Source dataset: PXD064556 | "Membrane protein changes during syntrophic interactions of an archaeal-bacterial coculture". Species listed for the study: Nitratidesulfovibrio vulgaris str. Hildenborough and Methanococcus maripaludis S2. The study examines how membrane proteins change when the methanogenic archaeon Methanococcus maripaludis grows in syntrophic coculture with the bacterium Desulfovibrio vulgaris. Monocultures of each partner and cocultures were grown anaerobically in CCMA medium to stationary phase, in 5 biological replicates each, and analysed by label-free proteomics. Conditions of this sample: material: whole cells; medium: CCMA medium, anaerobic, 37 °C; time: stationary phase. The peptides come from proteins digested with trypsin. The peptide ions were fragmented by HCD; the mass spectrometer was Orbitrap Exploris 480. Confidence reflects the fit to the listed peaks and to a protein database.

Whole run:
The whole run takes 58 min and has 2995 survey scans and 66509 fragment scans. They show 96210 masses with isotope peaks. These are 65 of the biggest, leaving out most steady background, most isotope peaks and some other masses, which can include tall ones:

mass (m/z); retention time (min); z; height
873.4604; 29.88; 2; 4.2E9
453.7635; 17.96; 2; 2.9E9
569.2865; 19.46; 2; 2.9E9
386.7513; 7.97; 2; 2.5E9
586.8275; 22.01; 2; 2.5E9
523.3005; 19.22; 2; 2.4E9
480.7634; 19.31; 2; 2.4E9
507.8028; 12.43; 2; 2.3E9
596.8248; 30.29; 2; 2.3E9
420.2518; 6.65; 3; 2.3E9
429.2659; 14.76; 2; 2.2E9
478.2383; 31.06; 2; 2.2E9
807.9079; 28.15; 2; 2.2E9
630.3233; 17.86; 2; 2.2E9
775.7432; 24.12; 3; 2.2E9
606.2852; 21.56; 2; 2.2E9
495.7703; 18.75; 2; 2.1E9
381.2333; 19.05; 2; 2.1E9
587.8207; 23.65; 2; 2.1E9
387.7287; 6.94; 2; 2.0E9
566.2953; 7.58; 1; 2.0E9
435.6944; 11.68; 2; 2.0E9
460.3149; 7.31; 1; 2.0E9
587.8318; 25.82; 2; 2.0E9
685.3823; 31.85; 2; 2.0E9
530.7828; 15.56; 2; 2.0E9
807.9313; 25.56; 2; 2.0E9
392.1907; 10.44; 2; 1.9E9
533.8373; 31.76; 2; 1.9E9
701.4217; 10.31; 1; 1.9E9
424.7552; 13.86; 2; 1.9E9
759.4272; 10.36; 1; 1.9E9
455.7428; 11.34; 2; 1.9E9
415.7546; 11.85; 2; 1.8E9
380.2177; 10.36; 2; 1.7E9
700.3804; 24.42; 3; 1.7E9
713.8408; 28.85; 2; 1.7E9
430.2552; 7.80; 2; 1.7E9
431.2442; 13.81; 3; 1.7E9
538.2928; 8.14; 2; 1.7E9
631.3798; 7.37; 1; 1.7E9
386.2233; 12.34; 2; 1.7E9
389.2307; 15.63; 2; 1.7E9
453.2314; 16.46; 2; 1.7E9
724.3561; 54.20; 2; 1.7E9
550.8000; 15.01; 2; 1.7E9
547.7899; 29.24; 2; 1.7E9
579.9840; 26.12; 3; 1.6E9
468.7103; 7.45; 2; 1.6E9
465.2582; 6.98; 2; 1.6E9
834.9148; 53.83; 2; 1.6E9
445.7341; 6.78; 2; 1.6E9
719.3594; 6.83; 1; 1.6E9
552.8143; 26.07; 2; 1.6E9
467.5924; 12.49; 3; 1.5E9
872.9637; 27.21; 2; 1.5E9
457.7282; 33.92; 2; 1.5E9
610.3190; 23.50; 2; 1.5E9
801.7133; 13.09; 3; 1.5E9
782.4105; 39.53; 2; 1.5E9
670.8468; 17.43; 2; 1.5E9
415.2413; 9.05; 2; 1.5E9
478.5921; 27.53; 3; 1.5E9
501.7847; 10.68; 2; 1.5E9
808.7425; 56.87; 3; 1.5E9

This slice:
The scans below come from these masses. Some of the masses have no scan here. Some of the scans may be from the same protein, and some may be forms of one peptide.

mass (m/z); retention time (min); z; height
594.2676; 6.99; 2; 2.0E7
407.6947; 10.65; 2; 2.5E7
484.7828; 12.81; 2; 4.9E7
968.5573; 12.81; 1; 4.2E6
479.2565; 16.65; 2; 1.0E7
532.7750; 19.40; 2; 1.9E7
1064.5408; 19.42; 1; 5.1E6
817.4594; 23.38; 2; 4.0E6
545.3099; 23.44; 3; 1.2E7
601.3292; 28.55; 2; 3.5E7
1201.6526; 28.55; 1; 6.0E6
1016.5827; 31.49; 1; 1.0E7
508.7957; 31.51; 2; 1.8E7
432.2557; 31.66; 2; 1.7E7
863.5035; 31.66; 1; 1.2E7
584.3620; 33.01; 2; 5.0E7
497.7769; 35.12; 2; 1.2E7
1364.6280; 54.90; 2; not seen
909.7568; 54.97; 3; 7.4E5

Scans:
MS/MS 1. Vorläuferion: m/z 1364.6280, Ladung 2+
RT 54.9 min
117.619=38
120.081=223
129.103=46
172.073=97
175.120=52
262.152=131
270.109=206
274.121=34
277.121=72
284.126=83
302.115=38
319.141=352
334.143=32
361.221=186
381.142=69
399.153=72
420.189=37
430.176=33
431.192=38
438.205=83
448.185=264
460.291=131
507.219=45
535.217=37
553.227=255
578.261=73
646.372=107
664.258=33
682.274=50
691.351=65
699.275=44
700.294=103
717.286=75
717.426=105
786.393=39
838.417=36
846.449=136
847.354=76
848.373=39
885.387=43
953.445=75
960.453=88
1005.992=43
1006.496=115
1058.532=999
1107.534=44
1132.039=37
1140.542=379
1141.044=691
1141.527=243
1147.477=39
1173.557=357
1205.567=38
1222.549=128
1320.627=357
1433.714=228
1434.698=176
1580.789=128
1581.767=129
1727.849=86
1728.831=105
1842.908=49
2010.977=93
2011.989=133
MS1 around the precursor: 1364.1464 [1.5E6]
Fragment matches:
ion	m/z
immonium F	120.081
b2	172.073
y1	175.120
y2	262.152
internal PGD	270.109
internal FE	277.121
internal EPG	284.126
b3-NH3	302.115
b3	319.141
internal GFE	334.143
y3	361.221
internal EPGD	399.153
a4	420.189
b4-H2O	430.176
internal GFEP	431.192
b4	448.185
y4	460.291
internal PGDPAD	553.227
internal PADFF	578.261
y5	646.372
internal PADFFL	691.351
b7-H2O	699.275
b7	717.286
y7	846.449
b9	885.387
y17++	1005.992
y17++ iso1	1006.496
y9	1058.532
y20-NH3++	1132.039
y20++	1140.542
y20++ iso1	1141.044
b11	1147.477
y10	1173.557
y11	1320.627
y12	1433.714
y13	1580.789
y14	1727.849
y17	2010.977
y17 iso1	2011.989
Matches:
- NGFEPGDPADFFLFDPDEAWVVSR isolated at M+1 - 0.99
Protein: Dihydroorotase (pyrC, Q727F3, Nitratidesulfovibrio vulgaris)

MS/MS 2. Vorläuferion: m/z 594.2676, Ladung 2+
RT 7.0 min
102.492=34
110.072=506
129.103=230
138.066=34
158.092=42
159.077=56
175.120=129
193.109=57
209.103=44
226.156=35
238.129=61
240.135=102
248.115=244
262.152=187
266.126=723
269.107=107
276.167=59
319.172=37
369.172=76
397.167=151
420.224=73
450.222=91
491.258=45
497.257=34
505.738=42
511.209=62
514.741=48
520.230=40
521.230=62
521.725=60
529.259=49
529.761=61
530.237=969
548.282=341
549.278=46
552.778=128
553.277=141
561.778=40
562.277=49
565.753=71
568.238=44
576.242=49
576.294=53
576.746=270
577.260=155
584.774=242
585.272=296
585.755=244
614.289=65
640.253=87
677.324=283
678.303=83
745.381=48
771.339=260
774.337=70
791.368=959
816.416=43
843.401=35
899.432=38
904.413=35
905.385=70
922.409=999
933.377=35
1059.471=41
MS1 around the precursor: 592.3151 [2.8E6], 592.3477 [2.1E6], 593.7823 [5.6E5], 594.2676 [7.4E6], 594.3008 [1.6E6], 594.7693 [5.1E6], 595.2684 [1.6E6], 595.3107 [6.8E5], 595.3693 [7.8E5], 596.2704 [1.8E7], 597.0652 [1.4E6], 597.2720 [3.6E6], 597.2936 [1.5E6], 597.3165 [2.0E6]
Fragment matches:
ion	m/z
immonium H	110.072
y1-NH3	158.092
y1	175.120
internal AH	209.103
a3	238.129
b3-H2O	248.115
b3	266.126
internal HM	269.107
y3	319.172
a4	369.172
b4	397.167
y4	420.224
y5	491.258
b5	511.209
y10-H2O++	521.230
y10-NH3++	521.725
y10++	530.237
y6	548.282
y11++	565.753
p-NH3++	585.755
b6	640.253
y7	677.324
y8-NH3	774.337
y8	791.368
y9-NH3	905.385
y9	922.409
y10	1059.471
Matches:
- GAHMNEGATSGR - 0.99
Protein: Dihydroorotase (pyrC, Q727F3, Nitratidesulfovibrio vulgaris)

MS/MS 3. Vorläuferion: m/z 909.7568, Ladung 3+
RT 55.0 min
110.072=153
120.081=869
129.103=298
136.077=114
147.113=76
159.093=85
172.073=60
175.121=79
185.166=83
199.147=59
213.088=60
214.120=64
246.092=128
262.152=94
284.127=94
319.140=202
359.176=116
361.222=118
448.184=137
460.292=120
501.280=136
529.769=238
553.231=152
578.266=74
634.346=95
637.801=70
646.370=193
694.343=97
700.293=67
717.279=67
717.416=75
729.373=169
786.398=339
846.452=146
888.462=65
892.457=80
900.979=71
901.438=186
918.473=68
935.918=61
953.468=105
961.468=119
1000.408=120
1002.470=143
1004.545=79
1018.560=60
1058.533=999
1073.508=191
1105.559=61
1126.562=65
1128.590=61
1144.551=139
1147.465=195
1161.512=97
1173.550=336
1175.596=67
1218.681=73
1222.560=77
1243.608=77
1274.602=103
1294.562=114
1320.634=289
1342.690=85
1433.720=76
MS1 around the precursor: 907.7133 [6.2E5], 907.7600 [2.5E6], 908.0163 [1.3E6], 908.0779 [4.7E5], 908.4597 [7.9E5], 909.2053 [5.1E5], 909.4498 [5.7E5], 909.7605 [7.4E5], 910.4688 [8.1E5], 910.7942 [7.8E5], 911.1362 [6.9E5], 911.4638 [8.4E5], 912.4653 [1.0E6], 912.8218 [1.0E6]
Fragment matches:
ion	m/z
immonium F	120.081
immonium W	159.093
b2	172.073
y1	175.121
internal VV	199.147
internal DP	213.088
y2	262.152
internal EPG	284.127
b3	319.140
y3	361.222
b4	448.184
y4	460.292
y9++	529.769
internal PGDPAD	553.231
y10-H2O++	578.266
y5	646.370
b7	717.279
y6	717.416
y7	846.452
y8	961.468
b10	1000.408
y9	1058.533
b11	1147.465
y10	1173.550
b12	1294.562
y11	1320.634
y12	1433.720
Matches:
- NGFEPGDPADFFLFDPDEAWVVSR - 0.99
Protein: Dihydroorotase (pyrC, Q727F3, Nitratidesulfovibrio vulgaris)
Looks chimeric with: NMITGAAQMDGAIIVVAATDGPMPQTR, charge 3, m/z 910.46; its peaks: b2 246.092, b3 359.176, y4 501.280, y6 729.373, y7 786.398, y9 1002.470, y10 1073.508, y11 1144.551, b12 1161.512, b13 1274.602, y13 1342.690

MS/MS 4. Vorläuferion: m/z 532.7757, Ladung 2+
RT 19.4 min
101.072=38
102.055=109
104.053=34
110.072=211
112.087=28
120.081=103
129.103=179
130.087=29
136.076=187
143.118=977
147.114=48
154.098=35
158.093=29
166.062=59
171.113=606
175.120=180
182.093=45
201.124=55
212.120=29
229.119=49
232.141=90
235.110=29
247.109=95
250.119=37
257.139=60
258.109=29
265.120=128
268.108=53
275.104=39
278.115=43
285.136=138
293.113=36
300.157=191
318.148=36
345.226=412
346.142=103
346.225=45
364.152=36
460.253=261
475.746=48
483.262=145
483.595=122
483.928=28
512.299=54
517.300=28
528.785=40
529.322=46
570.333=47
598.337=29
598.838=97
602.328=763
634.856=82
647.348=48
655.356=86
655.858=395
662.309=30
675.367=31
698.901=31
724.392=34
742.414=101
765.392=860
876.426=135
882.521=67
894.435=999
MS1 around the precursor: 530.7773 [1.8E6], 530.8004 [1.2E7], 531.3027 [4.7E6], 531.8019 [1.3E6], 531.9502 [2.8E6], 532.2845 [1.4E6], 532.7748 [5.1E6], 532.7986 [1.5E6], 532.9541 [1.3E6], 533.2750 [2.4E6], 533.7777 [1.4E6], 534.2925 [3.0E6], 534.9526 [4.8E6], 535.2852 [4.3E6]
Fragment matches:
ion	m/z
immonium E	102.055
immonium R-NH3	112.087
immonium Y	136.076
a2	143.118
y1-NH3	158.093
b2	171.113
y1	175.120
internal VE-CO	201.124
internal VE	229.119
y2	232.141
internal YA	235.110
internal AAD	258.109
internal EY-CO	265.120
internal EY-H2O	275.104
internal EY	293.113
b3	300.157
y3	345.226
internal EYA-H2O	346.142
internal EYA	364.152
y4	460.253
y6	602.328
y7	765.392
y8-H2O	876.426
y8	894.435
Matches:
- AVEYAADLGR - 0.99
Protein: Dihydroorotase (pyrC, Q727F3, Nitratidesulfovibrio vulgaris)

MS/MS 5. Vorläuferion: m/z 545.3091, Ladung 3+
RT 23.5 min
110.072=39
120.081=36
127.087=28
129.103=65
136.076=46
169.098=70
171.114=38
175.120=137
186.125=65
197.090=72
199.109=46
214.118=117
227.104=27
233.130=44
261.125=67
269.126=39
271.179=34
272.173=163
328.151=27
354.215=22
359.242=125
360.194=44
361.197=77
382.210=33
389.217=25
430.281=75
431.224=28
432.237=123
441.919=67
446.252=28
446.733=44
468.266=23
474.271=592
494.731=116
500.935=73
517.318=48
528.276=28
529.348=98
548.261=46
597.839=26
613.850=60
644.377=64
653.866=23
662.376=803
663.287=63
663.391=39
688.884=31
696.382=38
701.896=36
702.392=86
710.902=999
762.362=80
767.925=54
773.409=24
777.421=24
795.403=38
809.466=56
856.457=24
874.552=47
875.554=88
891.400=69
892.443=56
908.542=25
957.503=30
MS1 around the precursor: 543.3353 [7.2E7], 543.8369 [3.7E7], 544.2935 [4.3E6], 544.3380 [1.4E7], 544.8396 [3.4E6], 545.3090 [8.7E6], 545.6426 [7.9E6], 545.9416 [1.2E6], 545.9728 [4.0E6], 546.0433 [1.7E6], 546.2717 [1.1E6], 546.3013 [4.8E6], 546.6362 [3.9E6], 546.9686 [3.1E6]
Fragment matches:
ion	m/z
internal VA	171.114
y1	175.120
a2	186.125
b2-NH3	197.090
internal TP	199.109
b2	214.118
y2-NH3	271.179
y3	359.242
y4	430.281
y12+++	441.919
y13+++	474.271
y5	529.348
y11++	613.850
y6	644.377
y12-NH3++	653.866
y12++	662.376
y13-H2O++	701.896
y13-NH3++	702.392
y13++	710.902
y14++	767.925
y8	856.457
y9	957.503
Matches:
- VNPPLRTPDDVAALR - 0.99
Protein: Dihydroorotase (pyrC, Q727F3, Nitratidesulfovibrio vulgaris)

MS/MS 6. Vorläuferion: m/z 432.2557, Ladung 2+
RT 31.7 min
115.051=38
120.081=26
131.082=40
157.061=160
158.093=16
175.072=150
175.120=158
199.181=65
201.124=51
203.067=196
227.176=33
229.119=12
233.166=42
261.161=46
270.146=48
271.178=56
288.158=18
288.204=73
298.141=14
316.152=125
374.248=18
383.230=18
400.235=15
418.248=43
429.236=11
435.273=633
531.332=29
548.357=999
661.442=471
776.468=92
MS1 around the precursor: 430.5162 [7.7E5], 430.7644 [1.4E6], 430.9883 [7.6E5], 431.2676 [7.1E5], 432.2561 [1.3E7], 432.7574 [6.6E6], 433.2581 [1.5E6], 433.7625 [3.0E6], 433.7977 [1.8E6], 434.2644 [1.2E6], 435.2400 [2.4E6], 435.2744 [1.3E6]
Fragment matches:
ion	m/z
immonium F	120.081
y1-NH3	158.093
a2	175.072
y1	175.120
internal IL-CO	199.181
internal DI-CO	201.124
b2	203.067
internal IL	227.176
internal DI	229.119
internal LF-CO	233.166
internal LF	261.161
y2-NH3	271.178
a3	288.158
y2	288.204
b3-H2O	298.141
b3	316.152
internal ILF	374.248
y3-NH3	418.248
b4	429.236
y3	435.273
y4-NH3	531.332
y4	548.357
y5	661.442
y6	776.468
Matches:
- SDILFLR - 0.99
Protein: Dihydroorotase (pyrC, Q727F3, Nitratidesulfovibrio vulgaris)

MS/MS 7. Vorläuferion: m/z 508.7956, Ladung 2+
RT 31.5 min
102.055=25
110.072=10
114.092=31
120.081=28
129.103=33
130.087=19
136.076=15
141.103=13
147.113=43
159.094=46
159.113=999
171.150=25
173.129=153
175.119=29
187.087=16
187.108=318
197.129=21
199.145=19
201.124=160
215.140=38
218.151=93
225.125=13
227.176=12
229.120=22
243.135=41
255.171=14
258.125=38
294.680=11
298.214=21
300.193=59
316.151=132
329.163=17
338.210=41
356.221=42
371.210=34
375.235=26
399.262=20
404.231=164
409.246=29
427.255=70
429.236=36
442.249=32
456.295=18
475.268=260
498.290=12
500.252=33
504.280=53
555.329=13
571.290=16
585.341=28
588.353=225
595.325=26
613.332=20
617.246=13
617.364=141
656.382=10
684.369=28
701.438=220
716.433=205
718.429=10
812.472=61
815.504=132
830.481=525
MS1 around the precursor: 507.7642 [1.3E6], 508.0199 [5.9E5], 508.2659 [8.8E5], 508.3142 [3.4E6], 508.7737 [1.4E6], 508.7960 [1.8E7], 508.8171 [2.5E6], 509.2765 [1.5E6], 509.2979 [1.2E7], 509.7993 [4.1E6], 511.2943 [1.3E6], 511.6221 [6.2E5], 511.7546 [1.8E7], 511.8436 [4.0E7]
Fragment matches:
ion	m/z
immonium E	102.055
y1-H2O	129.103
y1-NH3	130.087
y1	147.113
immonium W	159.094
a2	159.113
b2	187.108
y2-NH3	201.124
internal EL-CO	215.140
y2	218.151
internal EL-H2O	225.125
internal LI	227.176
internal VE	229.120
internal EL	243.135
internal AW	258.125
y5++	294.680
internal LIA	298.214
b3	316.151
internal AWA	329.163
internal ELI-H2O	338.210
internal ELI	356.221
internal IAW	371.210
y3	404.231
internal ELIA	427.255
b4	429.236
internal IAWA	442.249
y4	475.268
y5	588.353
y6	701.438
y7-H2O	812.472
y7	830.481
Matches:
- SVELIAWAK - 0.99
Protein: Dihydroorotase (pyrC, Q727F3, Nitratidesulfovibrio vulgaris)

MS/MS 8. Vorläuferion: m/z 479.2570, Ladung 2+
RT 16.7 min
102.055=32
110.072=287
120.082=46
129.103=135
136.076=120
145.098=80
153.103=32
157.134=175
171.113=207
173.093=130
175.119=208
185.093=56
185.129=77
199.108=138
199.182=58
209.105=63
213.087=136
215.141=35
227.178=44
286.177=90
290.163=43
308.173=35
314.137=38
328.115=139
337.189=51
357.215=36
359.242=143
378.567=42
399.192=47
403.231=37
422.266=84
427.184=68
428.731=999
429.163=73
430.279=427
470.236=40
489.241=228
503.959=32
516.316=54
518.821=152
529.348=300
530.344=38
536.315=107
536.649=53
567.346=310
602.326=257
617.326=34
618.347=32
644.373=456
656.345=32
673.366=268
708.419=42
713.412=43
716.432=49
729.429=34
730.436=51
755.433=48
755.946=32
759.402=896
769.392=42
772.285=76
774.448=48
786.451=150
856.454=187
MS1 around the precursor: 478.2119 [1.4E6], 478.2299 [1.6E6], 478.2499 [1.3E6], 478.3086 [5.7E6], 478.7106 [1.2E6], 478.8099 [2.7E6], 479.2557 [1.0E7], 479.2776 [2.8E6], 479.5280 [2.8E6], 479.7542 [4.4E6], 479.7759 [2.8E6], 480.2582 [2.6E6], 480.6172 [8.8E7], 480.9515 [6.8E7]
Relative to scan 5, this peptide measures about 676.41 Da lighter. Shared peaks include that scan's y1, y3, y4, y5, y6 and y8.
Fragment matches:
ion	m/z
internal AL-CO	157.134
a2	171.113
y1	175.119
internal PD-CO	185.093
internal AL	185.129
b2	199.108
internal PD	213.087
b3	314.137
internal PDD	328.115
y3	359.242
internal PDDV	427.184
y8++	428.731
b4	429.163
y4	430.279
y5	529.348
y6	644.373
y7	759.402
y8	856.454
Matches:
- TPDDVAALR - 0.99
Protein: Dihydroorotase (pyrC, Q727F3, Nitratidesulfovibrio vulgaris)
Looks chimeric with: TALALGGAER, charge 2, m/z 479.77; its peaks: b2 173.093, b3 286.177, b4 357.215, y5 489.241, y6 602.326, y7 673.366, y8 786.451

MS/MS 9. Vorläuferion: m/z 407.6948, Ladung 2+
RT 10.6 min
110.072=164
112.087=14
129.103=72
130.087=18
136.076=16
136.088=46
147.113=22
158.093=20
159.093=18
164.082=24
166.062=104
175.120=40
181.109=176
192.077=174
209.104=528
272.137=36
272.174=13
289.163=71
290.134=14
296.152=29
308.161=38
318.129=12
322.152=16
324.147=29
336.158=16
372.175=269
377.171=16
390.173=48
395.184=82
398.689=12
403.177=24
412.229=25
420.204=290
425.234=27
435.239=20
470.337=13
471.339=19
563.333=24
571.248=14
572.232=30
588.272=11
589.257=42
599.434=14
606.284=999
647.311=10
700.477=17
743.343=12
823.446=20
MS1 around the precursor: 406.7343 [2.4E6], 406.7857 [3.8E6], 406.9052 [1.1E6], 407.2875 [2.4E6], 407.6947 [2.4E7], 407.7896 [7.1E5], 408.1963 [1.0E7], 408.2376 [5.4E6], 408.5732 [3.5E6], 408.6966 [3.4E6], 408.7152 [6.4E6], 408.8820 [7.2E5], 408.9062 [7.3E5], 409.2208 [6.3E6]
Fragment matches:
ion	m/z
immonium H	110.072
immonium R-NH3	112.087
y1-NH3	158.093
immonium W	159.093
y1	175.120
a2	181.109
b2	209.104
y3-NH3	272.137
y3	289.163
internal WM-CO	290.134
internal HW-CO	296.152
internal WM	318.129
internal HW	324.147
y6++	372.175
b3-H2O	377.171
b3	395.184
p-H2O++	398.689
y4-NH3	403.177
y4	420.204
y5-NH3	589.257
y5	606.284
y6	743.343
Matches:
- AHWMGGR - 0.99
Protein: Dihydroorotase (pyrC, Q727F3, Nitratidesulfovibrio vulgaris)

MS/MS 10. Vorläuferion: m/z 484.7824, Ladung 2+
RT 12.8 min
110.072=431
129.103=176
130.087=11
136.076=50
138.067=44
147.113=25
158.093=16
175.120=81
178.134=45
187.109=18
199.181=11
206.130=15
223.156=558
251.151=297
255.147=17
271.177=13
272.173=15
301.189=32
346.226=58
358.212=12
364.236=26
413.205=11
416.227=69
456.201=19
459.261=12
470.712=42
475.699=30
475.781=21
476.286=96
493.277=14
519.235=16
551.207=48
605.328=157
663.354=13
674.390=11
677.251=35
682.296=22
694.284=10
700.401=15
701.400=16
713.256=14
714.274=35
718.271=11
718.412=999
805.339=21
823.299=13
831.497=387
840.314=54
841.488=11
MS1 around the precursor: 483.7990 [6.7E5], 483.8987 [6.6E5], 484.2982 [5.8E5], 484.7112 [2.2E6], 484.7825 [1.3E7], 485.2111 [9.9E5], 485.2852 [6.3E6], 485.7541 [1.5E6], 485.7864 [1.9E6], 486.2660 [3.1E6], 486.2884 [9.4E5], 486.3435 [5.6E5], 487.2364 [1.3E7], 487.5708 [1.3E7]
Fragment matches:
ion	m/z
immonium H	110.072
y1-NH3	158.093
y1	175.120
a2	223.156
b2	251.151
y2-NH3	271.177
b3-H2O	346.226
y3-NH3	358.212
b3	364.236
y4-NH3	459.261
p-H2O++	475.781
y4	476.286
b4	493.277
y5	605.328
b6-H2O	663.354
y6-H2O	700.401
y6	718.412
y7	831.497
Matches:
- HIIETSLR - 0.99
Protein: Dihydroorotase (pyrC, Q727F3, Nitratidesulfovibrio vulgaris)

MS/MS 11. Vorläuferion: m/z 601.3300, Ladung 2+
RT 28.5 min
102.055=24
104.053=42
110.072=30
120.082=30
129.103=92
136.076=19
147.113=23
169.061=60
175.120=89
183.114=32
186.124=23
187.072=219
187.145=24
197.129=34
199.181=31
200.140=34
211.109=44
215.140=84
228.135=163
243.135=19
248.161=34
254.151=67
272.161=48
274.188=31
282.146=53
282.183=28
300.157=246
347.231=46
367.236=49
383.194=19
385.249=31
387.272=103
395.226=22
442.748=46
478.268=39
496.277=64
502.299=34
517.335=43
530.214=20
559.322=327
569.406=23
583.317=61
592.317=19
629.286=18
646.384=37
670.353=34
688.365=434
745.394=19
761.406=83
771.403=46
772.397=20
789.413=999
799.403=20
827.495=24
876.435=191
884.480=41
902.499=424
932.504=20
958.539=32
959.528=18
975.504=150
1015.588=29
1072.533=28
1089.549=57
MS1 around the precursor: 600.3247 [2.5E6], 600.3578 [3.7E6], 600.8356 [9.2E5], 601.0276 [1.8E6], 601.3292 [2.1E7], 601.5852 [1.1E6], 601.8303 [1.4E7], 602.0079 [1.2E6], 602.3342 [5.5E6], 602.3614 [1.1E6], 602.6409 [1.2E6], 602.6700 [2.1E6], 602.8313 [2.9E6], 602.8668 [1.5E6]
Fragment matches:
ion	m/z
a1	102.055
b2-H2O	169.061
y1	175.120
b2	187.072
internal LT-CO	187.145
internal LT-H2O	197.129
internal LT	215.140
a3	272.161
y2	274.188
b3-H2O	282.146
b3	300.157
internal GLLT	385.249
y3	387.272
b4-H2O	395.226
y8-H2O++	442.748
b5-H2O	496.277
y4	502.299
y5	559.322
p-H2O++	592.317
y6-H2O	670.353
y6	688.365
y7-H2O	771.403
y7	789.413
y8-H2O	884.480
y8	902.499
y9	1015.588
Matches:
- EGLLTEGDLVR - 0.99
Protein: Dihydroorotase (pyrC, Q727F3, Nitratidesulfovibrio vulgaris)

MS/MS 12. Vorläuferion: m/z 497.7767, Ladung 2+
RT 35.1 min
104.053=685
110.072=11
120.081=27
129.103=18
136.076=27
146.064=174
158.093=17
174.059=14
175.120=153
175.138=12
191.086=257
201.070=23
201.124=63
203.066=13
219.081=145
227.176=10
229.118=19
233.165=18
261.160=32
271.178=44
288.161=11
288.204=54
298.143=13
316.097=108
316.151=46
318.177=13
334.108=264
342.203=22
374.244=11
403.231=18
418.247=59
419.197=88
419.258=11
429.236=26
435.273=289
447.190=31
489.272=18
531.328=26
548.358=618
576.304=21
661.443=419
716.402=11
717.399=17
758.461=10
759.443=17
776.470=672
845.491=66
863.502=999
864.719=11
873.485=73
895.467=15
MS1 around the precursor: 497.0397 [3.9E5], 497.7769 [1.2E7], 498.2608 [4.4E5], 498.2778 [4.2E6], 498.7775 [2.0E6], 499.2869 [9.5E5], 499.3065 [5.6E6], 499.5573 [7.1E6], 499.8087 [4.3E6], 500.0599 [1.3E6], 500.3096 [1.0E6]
Relative to scan 6, this peptide measures about 131.04 Da heavier. The peaks in common include scan 6's y1, y2, y3, y4, y5 and y6. Moved by the same mass: that scan's b2 to 334.108 (b3 here), b3 to 447.190 (b4 here).
Fragment matches:
ion	m/z
immonium M	104.053
immonium F	120.081
y1-NH3	158.093
y1	175.120
a2	191.086
b2-H2O	201.070
internal DI-CO	201.124
internal SD	203.066
b2	219.081
internal IL	227.176
internal DI	229.118
internal LF-CO	233.165
internal LF	261.160
y2-NH3	271.178
y2	288.204
internal SDI-H2O	298.143
b3-H2O	316.097
internal SDI	316.151
b3	334.108
internal DIL	342.203
internal ILF	374.244
y3-NH3	418.247
a4	419.197
internal SDIL	429.236
y3	435.273
b4	447.190
internal DILF	489.272
y4-NH3	531.328
y4	548.358
y5	661.443
y6-H2O	758.461
y6-NH3	759.443
y6	776.470
y7-H2O	845.491
y7	863.502
Matches:
- MSDILFLR - 0.99
Protein: Dihydroorotase (pyrC, Q727F3, Nitratidesulfovibrio vulgaris)

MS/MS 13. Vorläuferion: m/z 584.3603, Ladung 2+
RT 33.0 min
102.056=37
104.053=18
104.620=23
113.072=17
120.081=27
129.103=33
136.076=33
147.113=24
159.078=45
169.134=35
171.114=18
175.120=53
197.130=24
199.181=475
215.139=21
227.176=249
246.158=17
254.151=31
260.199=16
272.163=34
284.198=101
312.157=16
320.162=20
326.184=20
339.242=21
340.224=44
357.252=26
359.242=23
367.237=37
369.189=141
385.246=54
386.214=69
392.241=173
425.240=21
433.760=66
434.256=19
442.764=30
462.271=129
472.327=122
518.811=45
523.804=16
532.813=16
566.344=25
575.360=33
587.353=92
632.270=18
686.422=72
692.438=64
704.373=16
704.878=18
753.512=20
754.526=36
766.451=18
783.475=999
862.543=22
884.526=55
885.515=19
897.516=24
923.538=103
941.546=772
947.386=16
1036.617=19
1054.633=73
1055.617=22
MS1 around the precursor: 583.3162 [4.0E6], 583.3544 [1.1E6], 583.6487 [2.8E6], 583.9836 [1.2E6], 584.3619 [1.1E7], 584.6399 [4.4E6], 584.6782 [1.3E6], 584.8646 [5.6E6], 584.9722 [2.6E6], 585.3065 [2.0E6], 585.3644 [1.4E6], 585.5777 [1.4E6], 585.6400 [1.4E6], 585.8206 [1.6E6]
Fragment matches:
ion	m/z
internal GT	159.078
internal PV-CO	169.134
internal LG	171.114
y1	175.120
internal PV	197.130
a2	199.181
b2	227.176
y2	246.158
internal LGT-H2O	254.151
internal LGT	272.163
b3	284.198
internal PVD	312.157
a4	357.252
y3	359.242
b4-H2O	367.237
b4	385.246
y7++	392.241
internal PVDL	425.240
y8-H2O++	433.760
y8-NH3++	434.256
y8++	442.764
y9-H2O++	462.271
y4	472.327
y10-H2O++	518.811
p-H2O++	575.360
y5	587.353
y6	686.422
y7-NH3	766.451
y7	783.475
y8	884.526
y9-H2O	923.538
y9	941.546
y10-H2O	1036.617
y10	1054.633
Matches:
- LLGTPVDLIAR - 0.99
Protein: Dihydroorotase (pyrC, Q727F3, Nitratidesulfovibrio vulgaris)
Looks chimeric with: DKDAMAEEGLGYVLIK, charge 3, m/z 584.64; its peaks: y1 147.113, y2 260.199, b6 632.270, y6 692.438, y8 862.543, b9 947.386

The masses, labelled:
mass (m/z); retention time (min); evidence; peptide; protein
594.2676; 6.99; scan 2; GAHMNEGATSGR; pyrC
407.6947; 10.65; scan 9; AHWMGGR; pyrC
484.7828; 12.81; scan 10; HIIETSLR; pyrC
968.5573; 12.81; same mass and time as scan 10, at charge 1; HIIETSLR; pyrC
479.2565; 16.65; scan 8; TPDDVAALR; pyrC
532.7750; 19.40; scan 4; AVEYAADLGR; pyrC
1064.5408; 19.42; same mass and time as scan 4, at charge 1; AVEYAADLGR; pyrC
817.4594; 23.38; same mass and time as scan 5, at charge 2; VNPPLRTPDDVAALR; pyrC
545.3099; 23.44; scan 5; VNPPLRTPDDVAALR; pyrC
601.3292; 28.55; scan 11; EGLLTEGDLVR; pyrC
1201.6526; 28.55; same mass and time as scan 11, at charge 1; EGLLTEGDLVR; pyrC
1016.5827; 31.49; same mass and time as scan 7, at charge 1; SVELIAWAK; pyrC
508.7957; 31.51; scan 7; SVELIAWAK; pyrC
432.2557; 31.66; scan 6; SDILFLR; pyrC
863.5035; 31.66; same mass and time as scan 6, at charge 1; SDILFLR; pyrC
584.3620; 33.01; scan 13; LLGTPVDLIAR; pyrC
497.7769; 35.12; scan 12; MSDILFLR; pyrC
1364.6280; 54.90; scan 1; NGFEPGDPADFFLFDPDEAWVVSR isolated at M+1; pyrC
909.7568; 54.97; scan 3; NGFEPGDPADFFLFDPDEAWVVSR; pyrC

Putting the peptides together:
- Scans 1, 2, 3, 4, 5, 6, 7, 8, 9, 10, 11, 12 and 13: 12 peptides of Dihydroorotase (pyrC, Q727F3, Nitratidesulfovibrio vulgaris). These scans cover residues 1-8, 12-22, 106-113, 166-175, 189-200, 239-247, 278-292, 342-352, 367-390 and 413-419 of its 422 residues.